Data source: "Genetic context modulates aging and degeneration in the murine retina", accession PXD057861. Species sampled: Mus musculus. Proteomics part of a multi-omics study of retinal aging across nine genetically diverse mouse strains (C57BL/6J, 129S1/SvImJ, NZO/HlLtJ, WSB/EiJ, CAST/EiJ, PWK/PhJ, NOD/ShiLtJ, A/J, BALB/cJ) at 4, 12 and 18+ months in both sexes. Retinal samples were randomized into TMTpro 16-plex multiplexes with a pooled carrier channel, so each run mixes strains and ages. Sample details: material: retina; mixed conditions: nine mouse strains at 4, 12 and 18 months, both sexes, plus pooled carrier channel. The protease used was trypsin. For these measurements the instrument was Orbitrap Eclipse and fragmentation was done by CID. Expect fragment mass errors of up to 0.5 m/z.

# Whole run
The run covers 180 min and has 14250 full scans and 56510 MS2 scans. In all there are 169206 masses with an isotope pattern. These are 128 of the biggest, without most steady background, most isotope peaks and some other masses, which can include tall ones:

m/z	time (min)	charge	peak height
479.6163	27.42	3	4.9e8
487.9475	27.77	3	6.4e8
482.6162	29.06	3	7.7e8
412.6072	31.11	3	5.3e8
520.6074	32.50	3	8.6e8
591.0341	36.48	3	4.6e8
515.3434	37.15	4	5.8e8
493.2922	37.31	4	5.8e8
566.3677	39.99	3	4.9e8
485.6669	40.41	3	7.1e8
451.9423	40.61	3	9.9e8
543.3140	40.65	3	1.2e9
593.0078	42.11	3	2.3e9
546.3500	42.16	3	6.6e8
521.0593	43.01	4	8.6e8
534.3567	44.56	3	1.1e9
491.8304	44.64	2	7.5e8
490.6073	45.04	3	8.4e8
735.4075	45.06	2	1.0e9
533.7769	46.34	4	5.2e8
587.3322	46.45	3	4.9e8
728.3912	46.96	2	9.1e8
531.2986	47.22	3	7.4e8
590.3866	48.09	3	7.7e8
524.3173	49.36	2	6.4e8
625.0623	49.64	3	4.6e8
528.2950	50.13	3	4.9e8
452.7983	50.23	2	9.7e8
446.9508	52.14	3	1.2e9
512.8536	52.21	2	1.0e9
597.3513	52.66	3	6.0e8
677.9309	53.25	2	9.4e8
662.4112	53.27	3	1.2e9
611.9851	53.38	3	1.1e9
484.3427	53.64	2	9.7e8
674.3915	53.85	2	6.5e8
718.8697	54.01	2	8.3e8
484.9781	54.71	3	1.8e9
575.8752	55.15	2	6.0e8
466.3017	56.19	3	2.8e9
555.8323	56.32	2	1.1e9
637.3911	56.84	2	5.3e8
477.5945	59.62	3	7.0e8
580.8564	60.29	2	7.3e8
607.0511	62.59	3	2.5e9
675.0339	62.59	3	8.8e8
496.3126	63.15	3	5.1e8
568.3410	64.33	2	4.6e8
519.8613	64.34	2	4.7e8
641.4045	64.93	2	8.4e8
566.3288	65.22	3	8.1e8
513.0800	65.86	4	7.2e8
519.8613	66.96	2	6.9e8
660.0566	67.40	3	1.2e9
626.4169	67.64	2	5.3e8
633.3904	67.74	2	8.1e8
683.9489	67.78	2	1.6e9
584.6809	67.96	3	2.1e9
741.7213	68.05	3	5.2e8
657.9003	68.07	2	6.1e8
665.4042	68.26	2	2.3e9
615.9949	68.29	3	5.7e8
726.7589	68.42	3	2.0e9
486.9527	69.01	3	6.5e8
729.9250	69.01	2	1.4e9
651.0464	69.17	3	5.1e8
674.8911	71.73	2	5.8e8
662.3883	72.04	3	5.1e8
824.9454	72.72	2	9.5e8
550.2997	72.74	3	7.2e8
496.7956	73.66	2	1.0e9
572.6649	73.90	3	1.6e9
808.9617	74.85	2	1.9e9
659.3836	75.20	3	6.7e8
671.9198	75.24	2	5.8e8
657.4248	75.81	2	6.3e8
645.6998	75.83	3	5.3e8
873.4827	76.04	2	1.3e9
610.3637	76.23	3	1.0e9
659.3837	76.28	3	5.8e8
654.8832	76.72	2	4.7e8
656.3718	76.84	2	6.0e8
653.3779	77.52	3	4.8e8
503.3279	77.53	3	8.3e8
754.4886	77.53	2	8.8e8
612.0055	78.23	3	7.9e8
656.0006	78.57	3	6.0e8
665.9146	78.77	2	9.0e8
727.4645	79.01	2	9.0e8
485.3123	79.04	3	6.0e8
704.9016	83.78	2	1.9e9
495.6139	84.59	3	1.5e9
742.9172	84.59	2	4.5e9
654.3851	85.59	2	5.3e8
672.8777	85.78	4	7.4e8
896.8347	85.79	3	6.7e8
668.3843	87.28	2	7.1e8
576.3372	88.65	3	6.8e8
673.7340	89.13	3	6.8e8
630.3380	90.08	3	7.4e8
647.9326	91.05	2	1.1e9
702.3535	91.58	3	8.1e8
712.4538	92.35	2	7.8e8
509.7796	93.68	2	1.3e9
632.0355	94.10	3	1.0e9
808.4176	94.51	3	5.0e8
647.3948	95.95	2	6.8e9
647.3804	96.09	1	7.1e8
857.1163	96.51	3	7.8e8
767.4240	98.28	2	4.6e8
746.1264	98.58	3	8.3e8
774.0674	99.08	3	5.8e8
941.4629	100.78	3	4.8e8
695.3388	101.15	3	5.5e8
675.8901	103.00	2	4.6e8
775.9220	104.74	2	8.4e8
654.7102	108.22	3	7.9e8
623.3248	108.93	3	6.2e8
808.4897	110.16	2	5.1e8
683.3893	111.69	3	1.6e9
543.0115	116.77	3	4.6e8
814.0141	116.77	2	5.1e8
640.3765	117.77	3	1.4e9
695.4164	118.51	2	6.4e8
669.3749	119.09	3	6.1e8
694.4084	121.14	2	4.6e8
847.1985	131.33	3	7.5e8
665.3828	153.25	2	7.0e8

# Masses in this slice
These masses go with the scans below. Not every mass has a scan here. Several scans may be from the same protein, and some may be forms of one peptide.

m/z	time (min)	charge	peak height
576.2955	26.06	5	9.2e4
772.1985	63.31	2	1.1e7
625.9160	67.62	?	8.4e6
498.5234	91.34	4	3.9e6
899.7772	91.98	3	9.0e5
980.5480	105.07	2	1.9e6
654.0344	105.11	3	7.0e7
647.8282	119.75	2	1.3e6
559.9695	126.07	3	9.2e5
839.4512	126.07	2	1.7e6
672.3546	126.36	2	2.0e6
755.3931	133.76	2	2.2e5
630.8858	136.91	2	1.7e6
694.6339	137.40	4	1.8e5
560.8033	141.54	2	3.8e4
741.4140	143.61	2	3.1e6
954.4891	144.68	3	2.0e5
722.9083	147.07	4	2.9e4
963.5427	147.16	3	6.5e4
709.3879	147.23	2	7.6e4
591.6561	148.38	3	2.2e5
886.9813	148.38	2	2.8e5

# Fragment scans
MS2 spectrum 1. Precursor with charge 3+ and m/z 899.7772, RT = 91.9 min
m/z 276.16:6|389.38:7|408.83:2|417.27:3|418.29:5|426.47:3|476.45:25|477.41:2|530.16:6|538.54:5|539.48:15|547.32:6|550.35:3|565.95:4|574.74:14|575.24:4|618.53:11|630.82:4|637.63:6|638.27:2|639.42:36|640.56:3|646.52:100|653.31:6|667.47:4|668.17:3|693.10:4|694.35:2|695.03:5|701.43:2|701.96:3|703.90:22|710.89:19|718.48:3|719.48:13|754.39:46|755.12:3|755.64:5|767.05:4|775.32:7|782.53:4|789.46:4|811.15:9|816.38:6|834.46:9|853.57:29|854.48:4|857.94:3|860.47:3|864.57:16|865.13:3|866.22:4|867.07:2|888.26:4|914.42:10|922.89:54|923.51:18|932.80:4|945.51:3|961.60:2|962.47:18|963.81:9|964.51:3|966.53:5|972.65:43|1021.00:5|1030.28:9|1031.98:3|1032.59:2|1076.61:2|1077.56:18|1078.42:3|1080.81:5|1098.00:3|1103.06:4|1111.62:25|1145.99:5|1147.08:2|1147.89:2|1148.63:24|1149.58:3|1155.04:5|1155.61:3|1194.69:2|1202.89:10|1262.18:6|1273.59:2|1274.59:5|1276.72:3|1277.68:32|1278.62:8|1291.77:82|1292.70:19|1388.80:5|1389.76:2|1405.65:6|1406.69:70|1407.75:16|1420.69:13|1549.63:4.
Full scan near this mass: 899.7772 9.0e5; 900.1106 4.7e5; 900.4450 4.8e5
Interpreted peaks:
* 276.16 = y2
* 389.38 = y3
* 476.45 = y4
* 639.42 = y5
* 754.39 = y6
* 853.57 = y7
* 966.53 = y8
* 1194.69 = y10
* 1291.77 = y11
* 646.52 = y11++
* 1420.69 = y12
* 710.89 = y12++
* 811.15 = y14++
* 547.32 = b2
* 618.53 = b3
* 719.48 = b4
* 834.46 = b5
* 962.47 = b6
* 1077.56 = b7
* 539.48 = b7++
* 1148.63 = b8
* 1277.68 = b9
* 1406.69 = b10
* 703.90 = b10++
* 922.89 = b14++
* 972.65 = b15++
* 1030.28 = b16++
* 1111.62 = b17++
* 1262.18 = b20++
* 701.43 = b4-H2O
* 945.51 = b6-NH3
* 963.81 = b15-H2O++
* 1202.89 = b19-H2O++
* 477.41 = y4 isotope
* 640.56 = y5 isotope
* 854.48 = y7 isotope
* 1078.42 = b7 isotope
* 1149.58 = b8 isotope
* 1278.62 = b9 isotope
* 1292.70 = y11 isotope
* 1407.75 = b10 isotope
First choice: [TMTpro]-IEATDQDAEEPNNLVDYSITR
Reliability: 0.99
Also possible: none
From: Cadherin-related family member 1 (Cdhr1, Q8VHP6)

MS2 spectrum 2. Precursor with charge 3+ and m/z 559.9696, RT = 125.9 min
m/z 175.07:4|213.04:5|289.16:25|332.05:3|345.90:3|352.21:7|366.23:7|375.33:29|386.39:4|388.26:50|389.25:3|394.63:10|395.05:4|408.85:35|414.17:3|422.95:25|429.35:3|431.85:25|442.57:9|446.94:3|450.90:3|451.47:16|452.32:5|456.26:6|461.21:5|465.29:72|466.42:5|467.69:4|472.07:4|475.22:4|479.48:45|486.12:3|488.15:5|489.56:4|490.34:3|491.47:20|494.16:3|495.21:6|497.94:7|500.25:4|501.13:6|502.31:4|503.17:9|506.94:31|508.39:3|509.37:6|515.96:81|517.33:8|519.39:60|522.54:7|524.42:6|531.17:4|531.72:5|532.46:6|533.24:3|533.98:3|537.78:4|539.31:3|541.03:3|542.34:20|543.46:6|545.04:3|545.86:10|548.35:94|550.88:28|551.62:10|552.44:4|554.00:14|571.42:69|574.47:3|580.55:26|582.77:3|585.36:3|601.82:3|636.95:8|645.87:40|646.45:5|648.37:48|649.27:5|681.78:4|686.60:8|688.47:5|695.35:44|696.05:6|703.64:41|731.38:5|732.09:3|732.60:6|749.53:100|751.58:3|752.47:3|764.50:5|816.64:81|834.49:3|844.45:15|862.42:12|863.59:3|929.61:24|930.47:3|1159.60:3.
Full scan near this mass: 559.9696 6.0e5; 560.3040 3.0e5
Interpreted peaks:
* 289.16 = y2
* 388.26 = y3
* 519.39 = y4
* 648.37 = y5
* 749.53 = y6
* 375.33 = y6++
* 862.42 = y7
* 431.85 = y7++
* 545.86 = y9++
* 491.47 = b1
* 703.64 = b3
* 816.64 = b4
* 929.61 = b5
* 465.29 = b5++
* 515.96 = b6++
* 1159.60 = b7
* 580.55 = b7++
* 645.87 = b8++
* 695.35 = b9++
* 844.45 = y7-H2O
* 422.95 = y7-H2O++
* 506.94 = b6-H2O++
* 571.42 = b7-H2O++
* 636.95 = b8-H2O++
* 686.60 = b9-H2O++
* 389.25 = y3 isotope
* 649.27 = y5 isotope
* 863.59 = y7 isotope
* 930.47 = b5 isotope
First choice: [TMTpro]-WPDLLTEMVNR
Reliability: 0.99
Also possible: none
From: Exportin-2 (Cse1l, Q9ERK4)

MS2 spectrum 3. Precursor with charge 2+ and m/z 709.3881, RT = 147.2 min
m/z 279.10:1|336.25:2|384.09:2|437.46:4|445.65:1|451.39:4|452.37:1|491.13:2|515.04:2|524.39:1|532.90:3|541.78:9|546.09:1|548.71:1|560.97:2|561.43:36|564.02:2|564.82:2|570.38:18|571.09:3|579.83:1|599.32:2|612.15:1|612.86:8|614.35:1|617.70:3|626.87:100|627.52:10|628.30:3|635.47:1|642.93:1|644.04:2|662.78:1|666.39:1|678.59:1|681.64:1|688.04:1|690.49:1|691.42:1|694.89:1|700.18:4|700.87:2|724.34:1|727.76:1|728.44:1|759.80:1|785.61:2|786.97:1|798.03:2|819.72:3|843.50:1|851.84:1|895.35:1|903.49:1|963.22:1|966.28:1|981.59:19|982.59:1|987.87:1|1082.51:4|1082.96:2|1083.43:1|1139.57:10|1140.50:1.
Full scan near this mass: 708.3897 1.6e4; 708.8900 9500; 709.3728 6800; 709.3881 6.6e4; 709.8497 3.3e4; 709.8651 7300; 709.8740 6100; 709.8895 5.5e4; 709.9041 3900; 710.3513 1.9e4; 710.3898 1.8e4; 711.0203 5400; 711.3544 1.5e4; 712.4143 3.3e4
Interpreted peaks:
* 437.46 = y4
* 819.72 = y8
* 981.59 = b6
* 1082.51 = b7
* 1139.57 = b8
* 982.59 = b6 isotope
* 1140.50 = b8 isotope
First choice: [TMTpro]-FFEGPVTGIF
Reliability: 0.99
Also possible: none
From: Exportin-2 (Cse1l, Q9ERK4)

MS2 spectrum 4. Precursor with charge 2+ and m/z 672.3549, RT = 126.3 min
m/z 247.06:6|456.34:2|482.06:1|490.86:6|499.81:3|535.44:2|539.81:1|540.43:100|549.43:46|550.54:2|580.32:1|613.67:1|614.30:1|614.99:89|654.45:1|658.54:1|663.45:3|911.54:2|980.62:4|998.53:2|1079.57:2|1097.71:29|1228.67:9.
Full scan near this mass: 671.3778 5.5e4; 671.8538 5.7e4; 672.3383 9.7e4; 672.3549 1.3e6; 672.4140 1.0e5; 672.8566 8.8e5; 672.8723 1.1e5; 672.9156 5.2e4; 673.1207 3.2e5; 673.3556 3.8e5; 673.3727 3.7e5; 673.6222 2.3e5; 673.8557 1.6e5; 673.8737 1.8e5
Interpreted peaks:
* 247.06 = y2
* 549.43 = b2
* 911.54 = b5
* 998.53 = b6
* 1097.71 = b7
* 1228.67 = b8
* 980.62 = b6-H2O
* 550.54 = b2 isotope
First choice: [TMTpro]-IMNTFSVMP
Reliability: 0.99
Also possible: none
From: Tubulin beta-2B chain (Tubb2b, Q9CWF2) (or a close relative)

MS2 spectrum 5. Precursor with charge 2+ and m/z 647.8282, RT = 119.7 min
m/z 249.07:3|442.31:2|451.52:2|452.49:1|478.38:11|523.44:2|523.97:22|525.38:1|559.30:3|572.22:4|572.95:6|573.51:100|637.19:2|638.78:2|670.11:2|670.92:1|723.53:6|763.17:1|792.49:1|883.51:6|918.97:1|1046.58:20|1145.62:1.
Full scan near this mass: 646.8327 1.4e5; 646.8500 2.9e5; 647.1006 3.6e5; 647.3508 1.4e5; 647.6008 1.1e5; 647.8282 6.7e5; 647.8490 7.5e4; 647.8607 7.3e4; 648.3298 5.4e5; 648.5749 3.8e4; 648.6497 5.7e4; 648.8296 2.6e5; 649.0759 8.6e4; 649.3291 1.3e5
Interpreted peaks:
* 249.07 = y2
* 572.22 = y4
* 723.53 = b4
* 883.51 = b5
* 1046.58 = b6
* 1145.62 = b7
* 638.78 = precursor-H2O++
First choice: [TMTpro]-FGTIC[Carbamidomethyl]YVM
Reliability: 0.99
Also possible: none
From: Heterogeneous nuclear ribonucleoprotein L-like (Hnrnpll, Q921F4)

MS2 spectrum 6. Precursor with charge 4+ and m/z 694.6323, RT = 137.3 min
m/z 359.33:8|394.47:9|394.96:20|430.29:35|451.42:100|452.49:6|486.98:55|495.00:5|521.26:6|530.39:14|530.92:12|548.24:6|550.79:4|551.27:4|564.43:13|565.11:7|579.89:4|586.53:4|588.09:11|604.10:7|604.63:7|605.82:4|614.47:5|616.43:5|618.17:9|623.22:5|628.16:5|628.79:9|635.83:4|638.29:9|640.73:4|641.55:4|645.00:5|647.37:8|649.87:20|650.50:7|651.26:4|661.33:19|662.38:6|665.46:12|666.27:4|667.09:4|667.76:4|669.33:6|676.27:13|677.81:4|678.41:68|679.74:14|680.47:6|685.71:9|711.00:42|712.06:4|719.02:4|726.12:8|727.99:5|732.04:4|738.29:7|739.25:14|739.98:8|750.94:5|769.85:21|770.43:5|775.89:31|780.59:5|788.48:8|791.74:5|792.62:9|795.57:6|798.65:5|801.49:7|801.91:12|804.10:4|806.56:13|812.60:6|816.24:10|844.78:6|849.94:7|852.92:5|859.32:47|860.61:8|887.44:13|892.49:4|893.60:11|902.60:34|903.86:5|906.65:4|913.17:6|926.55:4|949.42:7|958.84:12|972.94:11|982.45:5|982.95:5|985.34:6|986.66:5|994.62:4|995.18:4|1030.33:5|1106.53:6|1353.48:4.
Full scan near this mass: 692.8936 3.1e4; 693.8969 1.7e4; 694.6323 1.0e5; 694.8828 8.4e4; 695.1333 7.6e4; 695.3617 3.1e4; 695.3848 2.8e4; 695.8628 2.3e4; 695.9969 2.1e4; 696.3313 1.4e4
Interpreted peaks:
* 451.42 = y1
* 564.43 = y2
* 665.46 = y3
* 812.60 = y4
* 649.87 = y8++
* 678.41 = y9++
* 727.99 = y10++
* 801.91 = y11++
* 902.60 = y13++
* 958.84 = y14++
* 994.62 = y15++
* 359.33 = b4++
* 788.48 = b5
* 394.96 = b5++
* 430.29 = b6++
* 486.98 = b7++
* 530.39 = b8++
* 661.33 = b10++
* 711.00 = b11++
* 739.25 = b12++
* 792.62 = y11-H2O++
* 893.60 = y13-H2O++
* 770.43 = b5-H2O
* 859.32 = y12++ or b6
* 452.49 = y1 isotope
* 666.27 = y3 isotope
First choice: [TMTpro]-NGQLAAISDFVGEDELFTLK[TMTpro]
Reliability: 0.99
Also possible: none
From: Fascin-2 (Fscn2, Q32M02)

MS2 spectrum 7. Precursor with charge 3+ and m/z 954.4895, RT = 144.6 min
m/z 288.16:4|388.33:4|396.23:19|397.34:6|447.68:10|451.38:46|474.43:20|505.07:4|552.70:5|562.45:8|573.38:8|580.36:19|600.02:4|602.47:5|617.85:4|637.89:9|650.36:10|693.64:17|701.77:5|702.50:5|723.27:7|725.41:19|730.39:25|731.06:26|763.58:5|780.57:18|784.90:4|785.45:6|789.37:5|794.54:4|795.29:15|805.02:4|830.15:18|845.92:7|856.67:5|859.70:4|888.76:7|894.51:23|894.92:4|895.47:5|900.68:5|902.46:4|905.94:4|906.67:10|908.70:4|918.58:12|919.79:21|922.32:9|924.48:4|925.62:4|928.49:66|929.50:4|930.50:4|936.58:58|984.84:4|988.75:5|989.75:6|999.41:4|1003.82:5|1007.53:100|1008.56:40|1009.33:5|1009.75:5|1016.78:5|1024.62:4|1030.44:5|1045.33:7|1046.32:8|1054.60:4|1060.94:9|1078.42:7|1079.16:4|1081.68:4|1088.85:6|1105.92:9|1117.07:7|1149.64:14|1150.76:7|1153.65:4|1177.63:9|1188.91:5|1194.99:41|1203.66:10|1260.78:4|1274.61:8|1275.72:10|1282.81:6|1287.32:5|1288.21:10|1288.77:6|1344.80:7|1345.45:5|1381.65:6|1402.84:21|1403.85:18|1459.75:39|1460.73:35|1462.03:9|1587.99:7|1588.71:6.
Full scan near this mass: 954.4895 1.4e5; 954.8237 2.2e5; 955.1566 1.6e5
Interpreted peaks:
* 288.16 = y2
* 474.43 = y3
* 573.38 = y4
* 702.50 = y5
* 930.50 = y7
* 1275.72 = y10
* 1459.75 = y12
* 730.39 = y12++
* 830.15 = y14++
* 763.58 = b4
* 894.51 = b5
* 1007.53 = b6
* 1203.66 = b8
* 1274.61 = b9
* 637.89 = b9++
* 1402.84 = b10
* 1194.99 = b19++
* 1008.56 = b6 isotope
* 1403.85 = b10 isotope
* 1460.73 = y12 isotope
First choice: [TMTpro]-QNSEMIPVAQPSVMDDIEVWLR
Reliability: 0.99
Also possible: none
From: TOM1-like protein 2 (Tom1l2, Q5SRX1)

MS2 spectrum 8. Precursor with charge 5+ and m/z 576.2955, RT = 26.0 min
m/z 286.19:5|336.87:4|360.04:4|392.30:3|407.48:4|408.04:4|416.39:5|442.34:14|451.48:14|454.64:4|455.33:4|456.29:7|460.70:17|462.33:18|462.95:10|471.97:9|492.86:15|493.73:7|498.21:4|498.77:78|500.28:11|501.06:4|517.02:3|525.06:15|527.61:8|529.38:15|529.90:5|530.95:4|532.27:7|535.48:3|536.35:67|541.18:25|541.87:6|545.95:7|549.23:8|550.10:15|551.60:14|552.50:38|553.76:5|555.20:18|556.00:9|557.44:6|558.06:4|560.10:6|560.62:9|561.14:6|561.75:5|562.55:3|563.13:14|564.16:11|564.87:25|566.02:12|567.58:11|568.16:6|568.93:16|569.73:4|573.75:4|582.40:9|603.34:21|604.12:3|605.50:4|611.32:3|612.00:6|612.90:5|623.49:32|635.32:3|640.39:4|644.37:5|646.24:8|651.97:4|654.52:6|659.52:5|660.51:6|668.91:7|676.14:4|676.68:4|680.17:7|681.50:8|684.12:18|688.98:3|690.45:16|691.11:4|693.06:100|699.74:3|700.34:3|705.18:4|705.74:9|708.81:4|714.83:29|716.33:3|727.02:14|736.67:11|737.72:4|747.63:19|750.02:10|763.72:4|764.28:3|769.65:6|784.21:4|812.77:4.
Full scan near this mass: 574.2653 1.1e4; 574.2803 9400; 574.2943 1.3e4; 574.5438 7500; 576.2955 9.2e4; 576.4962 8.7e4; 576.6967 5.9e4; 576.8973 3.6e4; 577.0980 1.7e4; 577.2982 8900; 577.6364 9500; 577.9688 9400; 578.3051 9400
Interpreted peaks:
* 451.48 = y1
* 552.50 = y2
* 623.49 = y3
* 736.67 = y4
* 551.60 = y8++
* 693.06 = y11++
* 750.02 = y12++
* 727.02 = y18+++
* 442.34 = b1
* 471.97 = b5++
* 690.45 = b9++
* 747.63 = b10++
* 498.77 = b10+++
* 737.72 = y4 isotope
First choice: [TMTpro]-HEENQQATHNPEGNGGHLATK[TMTpro]
Reliability: 0.99
Also possible: none
From: Biorientation of chromosomes in cell division protein 1-like 1 (Bod1l, E9Q6J5)

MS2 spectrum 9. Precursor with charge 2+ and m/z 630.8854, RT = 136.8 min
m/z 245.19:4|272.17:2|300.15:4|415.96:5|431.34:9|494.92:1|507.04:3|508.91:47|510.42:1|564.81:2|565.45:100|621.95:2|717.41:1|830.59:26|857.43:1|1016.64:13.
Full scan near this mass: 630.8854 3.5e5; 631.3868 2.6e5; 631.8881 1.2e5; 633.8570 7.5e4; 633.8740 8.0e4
Interpreted peaks:
* 245.19 = y2
* 431.34 = y3
* 717.41 = b4
* 830.59 = b5
* 1016.64 = b6
* 621.95 = precursor-H2O++
First choice: [TMTpro]-VNQAIWLL
Reliability: 0.99
Also possible: none
From: Small ribosomal subunit protein uS7 (Rps5, P97461)

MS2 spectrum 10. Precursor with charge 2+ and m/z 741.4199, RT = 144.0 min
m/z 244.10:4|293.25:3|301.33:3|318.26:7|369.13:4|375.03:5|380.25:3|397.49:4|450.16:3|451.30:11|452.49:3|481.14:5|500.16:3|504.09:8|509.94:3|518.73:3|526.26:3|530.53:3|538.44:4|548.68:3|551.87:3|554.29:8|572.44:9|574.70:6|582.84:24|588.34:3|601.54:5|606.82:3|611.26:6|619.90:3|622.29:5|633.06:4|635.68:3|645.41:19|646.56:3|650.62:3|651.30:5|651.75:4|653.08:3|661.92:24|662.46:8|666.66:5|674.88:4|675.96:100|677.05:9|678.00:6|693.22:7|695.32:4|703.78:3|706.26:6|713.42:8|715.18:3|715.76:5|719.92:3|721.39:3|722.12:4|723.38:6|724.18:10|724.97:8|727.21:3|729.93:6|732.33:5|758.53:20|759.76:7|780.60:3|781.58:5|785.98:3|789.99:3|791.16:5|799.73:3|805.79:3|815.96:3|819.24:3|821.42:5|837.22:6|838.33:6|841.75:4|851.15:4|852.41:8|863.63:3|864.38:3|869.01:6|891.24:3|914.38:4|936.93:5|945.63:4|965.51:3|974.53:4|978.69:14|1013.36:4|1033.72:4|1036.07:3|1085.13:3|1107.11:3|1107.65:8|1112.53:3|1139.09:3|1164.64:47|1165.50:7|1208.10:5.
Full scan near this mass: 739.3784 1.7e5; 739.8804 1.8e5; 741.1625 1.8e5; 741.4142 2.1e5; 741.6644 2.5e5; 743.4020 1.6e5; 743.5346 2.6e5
Interpreted peaks:
* 318.26 = y2
* 504.09 = y4
* 724.18 = y6
* 645.41 = b4
* 758.53 = b5
* 978.69 = b7
* 1107.65 = b8
* 1164.64 = b9
* 646.56 = b4 isotope
* 1165.50 = b9 isotope
First choice: [TMTpro]-GALVLGYEGWL
Reliability: 0.99
Also possible: none
From: Non-selective voltage-gated ion channel VDAC1 (Vdac1, Q60932)

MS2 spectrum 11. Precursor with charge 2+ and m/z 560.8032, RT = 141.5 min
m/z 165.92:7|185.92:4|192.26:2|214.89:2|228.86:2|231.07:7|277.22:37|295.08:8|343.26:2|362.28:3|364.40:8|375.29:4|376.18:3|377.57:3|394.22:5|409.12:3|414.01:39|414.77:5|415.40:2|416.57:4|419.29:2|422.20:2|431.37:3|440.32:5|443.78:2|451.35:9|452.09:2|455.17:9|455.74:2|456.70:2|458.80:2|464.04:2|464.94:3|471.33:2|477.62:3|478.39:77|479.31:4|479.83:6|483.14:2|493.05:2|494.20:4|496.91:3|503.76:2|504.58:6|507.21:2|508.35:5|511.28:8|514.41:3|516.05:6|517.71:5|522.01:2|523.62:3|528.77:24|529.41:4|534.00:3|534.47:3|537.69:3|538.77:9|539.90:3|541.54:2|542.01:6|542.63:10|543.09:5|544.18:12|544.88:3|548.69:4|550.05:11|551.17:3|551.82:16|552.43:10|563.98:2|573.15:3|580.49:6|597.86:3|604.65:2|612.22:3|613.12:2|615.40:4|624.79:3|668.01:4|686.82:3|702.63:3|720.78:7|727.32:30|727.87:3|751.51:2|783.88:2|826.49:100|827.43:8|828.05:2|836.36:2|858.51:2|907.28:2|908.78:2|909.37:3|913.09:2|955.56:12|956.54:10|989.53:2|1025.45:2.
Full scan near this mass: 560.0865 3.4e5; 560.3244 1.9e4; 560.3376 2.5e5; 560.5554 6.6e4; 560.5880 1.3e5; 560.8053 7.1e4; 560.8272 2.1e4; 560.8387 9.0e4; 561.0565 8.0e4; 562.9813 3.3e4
Interpreted peaks:
* 165.92 = y1
* 295.08 = y2
* 394.22 = y3
* 612.22 = y5
* 362.28 = b1
* 727.32 = b4
* 826.49 = b5
* 955.56 = b6
* 551.82 = precursor-H2O++
* 827.43 = b5 isotope
First choice: [TMTpro]-GFAFVEF
Reliability: 0.99
Also possible: none
From: Serine/arginine-rich splicing factor 7 (Srsf7, Q8BL97) (or a close relative)

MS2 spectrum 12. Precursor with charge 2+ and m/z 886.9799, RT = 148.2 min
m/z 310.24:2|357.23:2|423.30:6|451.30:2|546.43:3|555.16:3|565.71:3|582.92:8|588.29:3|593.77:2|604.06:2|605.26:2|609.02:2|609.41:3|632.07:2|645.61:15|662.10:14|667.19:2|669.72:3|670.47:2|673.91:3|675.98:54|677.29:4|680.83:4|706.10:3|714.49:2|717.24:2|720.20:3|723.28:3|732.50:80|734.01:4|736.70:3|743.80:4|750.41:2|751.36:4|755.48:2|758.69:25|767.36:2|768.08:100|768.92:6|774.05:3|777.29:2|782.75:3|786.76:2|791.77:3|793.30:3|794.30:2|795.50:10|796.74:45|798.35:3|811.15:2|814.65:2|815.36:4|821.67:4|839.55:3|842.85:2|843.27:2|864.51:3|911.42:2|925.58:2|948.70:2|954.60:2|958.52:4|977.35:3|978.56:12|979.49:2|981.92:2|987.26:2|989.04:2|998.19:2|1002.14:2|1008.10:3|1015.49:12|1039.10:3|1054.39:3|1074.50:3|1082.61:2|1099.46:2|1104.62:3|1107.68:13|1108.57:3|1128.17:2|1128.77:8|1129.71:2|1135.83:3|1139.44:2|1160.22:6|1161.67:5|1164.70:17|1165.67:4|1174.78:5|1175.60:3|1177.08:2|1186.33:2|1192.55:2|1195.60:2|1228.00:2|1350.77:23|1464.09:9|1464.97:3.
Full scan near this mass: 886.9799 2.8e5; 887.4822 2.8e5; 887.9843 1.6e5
Against scan 10, this peptide measures about 291.12 Da heavier. The peaks in common include scan 10's b4, b5, b7, b8 and b9. Moved by the same mass: scan 10's y2 to 609.41 (y5 here), y4 to 795.50 (y7 here), y6 to 1015.49 (y9 here).
Interpreted peaks:
* 310.24 = y3
* 423.30 = y4
* 609.41 = y5
* 795.50 = y7
* 958.52 = y8
* 1015.49 = y9
* 1128.77 = y10
* 546.43 = b3
* 645.61 = b4
* 758.69 = b5
* 978.56 = b7
* 1107.68 = b8
* 1164.70 = b9
* 1350.77 = b10
* 1464.09 = b11
* 979.49 = b7 isotope
* 1108.57 = b8 isotope
* 1129.71 = y10 isotope
* 1165.67 = b9 isotope
* 1464.97 = b11 isotope
First choice: [TMTpro]-GALVLGYEGWLAGY
Reliability: 0.99
Also possible: none
From: Non-selective voltage-gated ion channel VDAC1 (Vdac1, Q60932)

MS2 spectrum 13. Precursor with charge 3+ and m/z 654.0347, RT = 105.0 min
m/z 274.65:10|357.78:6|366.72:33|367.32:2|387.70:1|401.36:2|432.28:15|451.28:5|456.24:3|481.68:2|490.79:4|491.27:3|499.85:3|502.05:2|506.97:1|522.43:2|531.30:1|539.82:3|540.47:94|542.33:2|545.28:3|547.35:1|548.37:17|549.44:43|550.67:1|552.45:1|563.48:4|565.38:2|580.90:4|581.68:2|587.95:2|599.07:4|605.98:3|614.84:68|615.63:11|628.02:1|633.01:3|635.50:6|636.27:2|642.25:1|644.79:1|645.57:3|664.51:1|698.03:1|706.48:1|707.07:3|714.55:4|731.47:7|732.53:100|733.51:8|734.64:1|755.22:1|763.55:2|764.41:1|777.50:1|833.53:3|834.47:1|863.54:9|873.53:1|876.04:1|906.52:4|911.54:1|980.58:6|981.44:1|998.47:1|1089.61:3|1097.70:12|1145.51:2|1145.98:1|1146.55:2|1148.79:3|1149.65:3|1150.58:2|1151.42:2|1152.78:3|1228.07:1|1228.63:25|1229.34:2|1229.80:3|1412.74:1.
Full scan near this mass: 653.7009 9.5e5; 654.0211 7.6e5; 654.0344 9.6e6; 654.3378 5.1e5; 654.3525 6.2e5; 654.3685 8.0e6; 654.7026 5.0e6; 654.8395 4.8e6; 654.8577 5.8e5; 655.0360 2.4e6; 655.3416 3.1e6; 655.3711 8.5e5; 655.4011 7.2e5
Compared with scan 4, this peptide measures about 616.39 Da heavier. Shared peaks include scan 4's b7 and b8. Moved by the same mass: that scan's y2 to 863.54 (y5 here).
Interpreted peaks:
* 451.28 = y1
* 548.37 = y2
* 274.65 = y2++
* 635.50 = y3
* 732.53 = y4
* 366.72 = y4++
* 863.54 = y5
* 432.28 = y5++
* 599.07 = y8++
* 499.85 = b6++
* 1097.70 = b7
* 1228.63 = b8
* 614.84 = b8++
* 1412.74 = b10
* 714.55 = y4-H2O
* 980.58 = b6-H2O
* 490.79 = b6-H2O++
* 540.47 = b7-H2O++
* 605.98 = b8-H2O++
* 549.44 = b2 or b7++
* 733.51 = y4 isotope
* 981.44 = b6-H2O isotope
First choice: [TMTpro]-IMNTFSVMPSPK[TMTpro]
Reliability: 0.99
Also possible: none
From: Tubulin beta-2B chain (Tubb2b, Q9CWF2) (or a close relative)

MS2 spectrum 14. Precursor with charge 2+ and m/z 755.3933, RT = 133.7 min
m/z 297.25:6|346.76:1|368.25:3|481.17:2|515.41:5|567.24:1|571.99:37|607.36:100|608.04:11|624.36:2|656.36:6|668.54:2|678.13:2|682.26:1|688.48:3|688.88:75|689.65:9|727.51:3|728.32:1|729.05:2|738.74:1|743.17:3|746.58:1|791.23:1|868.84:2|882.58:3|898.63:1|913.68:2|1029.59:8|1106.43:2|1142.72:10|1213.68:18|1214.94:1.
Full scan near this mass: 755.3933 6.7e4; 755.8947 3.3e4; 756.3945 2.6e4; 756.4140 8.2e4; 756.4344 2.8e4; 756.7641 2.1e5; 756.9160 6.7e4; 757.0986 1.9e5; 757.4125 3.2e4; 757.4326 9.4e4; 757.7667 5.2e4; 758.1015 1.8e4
Interpreted peaks:
* 297.25 = y2
* 368.25 = y3
* 481.17 = y4
* 743.17 = y6
* 882.58 = b5
* 1029.59 = b6
* 1142.72 = b7
* 1213.68 = b8
First choice: [TMTpro]-VTYVDFLAYD
Reliability: 0.90
Also possible: none
From: Glutathione S-transferase Mu 1 (Gstm1, P10649) (or a close relative)

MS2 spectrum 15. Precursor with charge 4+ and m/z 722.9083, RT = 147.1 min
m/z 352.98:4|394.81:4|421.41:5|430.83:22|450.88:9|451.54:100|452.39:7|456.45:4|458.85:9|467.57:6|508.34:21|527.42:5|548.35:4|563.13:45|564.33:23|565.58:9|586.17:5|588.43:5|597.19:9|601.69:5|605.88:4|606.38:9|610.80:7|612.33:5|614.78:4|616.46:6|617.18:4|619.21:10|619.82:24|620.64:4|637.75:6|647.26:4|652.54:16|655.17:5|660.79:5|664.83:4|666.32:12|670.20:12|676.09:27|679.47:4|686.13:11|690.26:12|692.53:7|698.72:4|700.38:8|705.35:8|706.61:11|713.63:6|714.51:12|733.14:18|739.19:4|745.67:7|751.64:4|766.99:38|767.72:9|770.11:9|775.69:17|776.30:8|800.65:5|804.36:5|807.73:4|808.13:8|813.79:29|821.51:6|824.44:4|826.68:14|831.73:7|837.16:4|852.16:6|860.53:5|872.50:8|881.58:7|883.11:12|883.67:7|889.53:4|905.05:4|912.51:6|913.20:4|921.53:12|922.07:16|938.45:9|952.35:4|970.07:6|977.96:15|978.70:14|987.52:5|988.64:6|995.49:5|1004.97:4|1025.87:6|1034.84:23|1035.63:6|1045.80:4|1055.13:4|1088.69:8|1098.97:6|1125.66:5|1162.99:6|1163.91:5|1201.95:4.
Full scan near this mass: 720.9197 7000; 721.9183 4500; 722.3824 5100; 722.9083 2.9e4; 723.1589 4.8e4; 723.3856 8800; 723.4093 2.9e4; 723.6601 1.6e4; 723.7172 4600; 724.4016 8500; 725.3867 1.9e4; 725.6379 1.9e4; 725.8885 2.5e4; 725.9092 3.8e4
Interpreted peaks:
* 451.54 = y1
* 692.53 = y3
* 821.51 = y4
* 670.20 = y8++
* 770.11 = y10++
* 826.68 = y11++
* 883.11 = y12++
* 881.58 = b6
* 995.49 = b7
* 563.13 = b8++
* 676.09 = b10++
* 921.53 = b14++
* 977.96 = b15++
* 1034.84 = b16++
* 766.99 = b12-H2O++
* 452.39 = y1 isotope
First choice: [TMTpro]-TTGSTENEILTVQYLLEQIK[TMTpro]
Reliability: 0.99
Also possible: none
From: Endoplasmic reticulum metallopeptidase 1 (Ermp1, Q3UVK0)

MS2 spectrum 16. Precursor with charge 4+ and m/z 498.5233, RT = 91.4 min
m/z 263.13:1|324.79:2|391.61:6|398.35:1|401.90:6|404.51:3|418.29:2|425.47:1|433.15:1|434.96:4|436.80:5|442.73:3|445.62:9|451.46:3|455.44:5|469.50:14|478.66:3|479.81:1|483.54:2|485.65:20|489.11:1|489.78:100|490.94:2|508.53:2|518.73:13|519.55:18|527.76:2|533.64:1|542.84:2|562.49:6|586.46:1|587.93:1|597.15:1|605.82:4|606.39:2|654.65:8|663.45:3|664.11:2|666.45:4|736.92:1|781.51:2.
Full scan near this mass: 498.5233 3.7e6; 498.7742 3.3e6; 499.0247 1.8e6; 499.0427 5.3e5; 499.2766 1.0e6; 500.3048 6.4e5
Interpreted peaks:
* 451.46 = y1
* 562.49 = y8++
* 605.82 = y9++
* 663.45 = y10++
* 418.29 = b1
* 519.55 = b2
* 666.45 = b3
* 781.51 = b4
* 469.50 = b6++
* 542.84 = b7++
* 518.73 = y7-H2O++
* 445.62 = y6-H2O++ or y6-NH3++
First choice: [TMTpro]-LTFDSS[Dehydrated]FSPNTGK[TMTpro]
Reliability: 0.35
Also possible: [TMTpro]-LTFDSSFSPNT[Dehydrated]GK[TMTpro] [0.25]; [TMTpro]-LTFDS[Dehydrated]SFSPNTGK[TMTpro] [0.15]; [TMTpro]-LTFDSSFS[Dehydrated]PNTGK[TMTpro] [0.05]; anything else [0.20]
The site of the modification is ambiguous.
From: Non-selective voltage-gated ion channel VDAC1 (Vdac1, Q60932)

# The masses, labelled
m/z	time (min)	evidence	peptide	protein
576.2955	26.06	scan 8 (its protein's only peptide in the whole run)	[TMTpro]-HEENQQATHNPEGNGGHLATK[TMTpro]	Bod1l (rests on one peptide)
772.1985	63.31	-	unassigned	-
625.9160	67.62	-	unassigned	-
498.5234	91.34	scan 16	[TMTpro]-LTFDSS[Dehydrated]FSPNTGK[TMTpro] (site uncertain)	Vdac1
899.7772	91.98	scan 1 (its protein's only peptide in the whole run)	[TMTpro]-IEATDQDAEEPNNLVDYSITR	Cdhr1 (rests on one peptide)
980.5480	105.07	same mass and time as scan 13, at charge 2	[TMTpro]-IMNTFSVMPSPK[TMTpro]	Tubb2b (or a close relative)
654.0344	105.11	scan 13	[TMTpro]-IMNTFSVMPSPK[TMTpro]	Tubb2b (or a close relative)
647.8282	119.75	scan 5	[TMTpro]-FGTIC[Carbamidomethyl]YVM	Hnrnpll
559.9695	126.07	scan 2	[TMTpro]-WPDLLTEMVNR	Cse1l
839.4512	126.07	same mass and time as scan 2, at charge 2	[TMTpro]-WPDLLTEMVNR	Cse1l
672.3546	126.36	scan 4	[TMTpro]-IMNTFSVMP	Tubb2b (or a close relative)
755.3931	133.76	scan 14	[TMTpro]-VTYVDFLAYD	Gstm1 (or a close relative)
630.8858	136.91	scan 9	[TMTpro]-VNQAIWLL	Rps5
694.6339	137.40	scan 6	[TMTpro]-NGQLAAISDFVGEDELFTLK[TMTpro]	Fscn2
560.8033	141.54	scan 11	[TMTpro]-GFAFVEF	Srsf7 (or a close relative)
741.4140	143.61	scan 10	[TMTpro]-GALVLGYEGWL	Vdac1
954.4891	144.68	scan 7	[TMTpro]-QNSEMIPVAQPSVMDDIEVWLR	Tom1l2
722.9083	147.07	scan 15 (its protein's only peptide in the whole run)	[TMTpro]-TTGSTENEILTVQYLLEQIK[TMTpro]	Ermp1 (rests on one peptide)
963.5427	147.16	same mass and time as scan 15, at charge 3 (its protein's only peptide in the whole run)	[TMTpro]-TTGSTENEILTVQYLLEQIK[TMTpro]	Ermp1 (rests on one peptide)
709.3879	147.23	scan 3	[TMTpro]-FFEGPVTGIF	Cse1l
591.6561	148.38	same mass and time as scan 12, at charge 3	[TMTpro]-GALVLGYEGWLAGY	Vdac1
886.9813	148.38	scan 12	[TMTpro]-GALVLGYEGWLAGY	Vdac1

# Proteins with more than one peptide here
- Scans 2 and 3: 2 peptides of Exportin-2 (Cse1l, Q9ERK4). These scans cover residues 127-137 and 396-405 of its 971 residues.
- Scans 4 and 13: 2 peptides of Tubulin beta-2B chain (Tubb2b, Q9CWF2). These scans cover residues 163-174 of its 445 residues. Each could also come from a close relative.
- Scans 10, 12 and 16: 3 peptides of Non-selective voltage-gated ion channel VDAC1 (Vdac1, Q60932). These scans cover residues 110-122 and 153-166 of its 296 residues.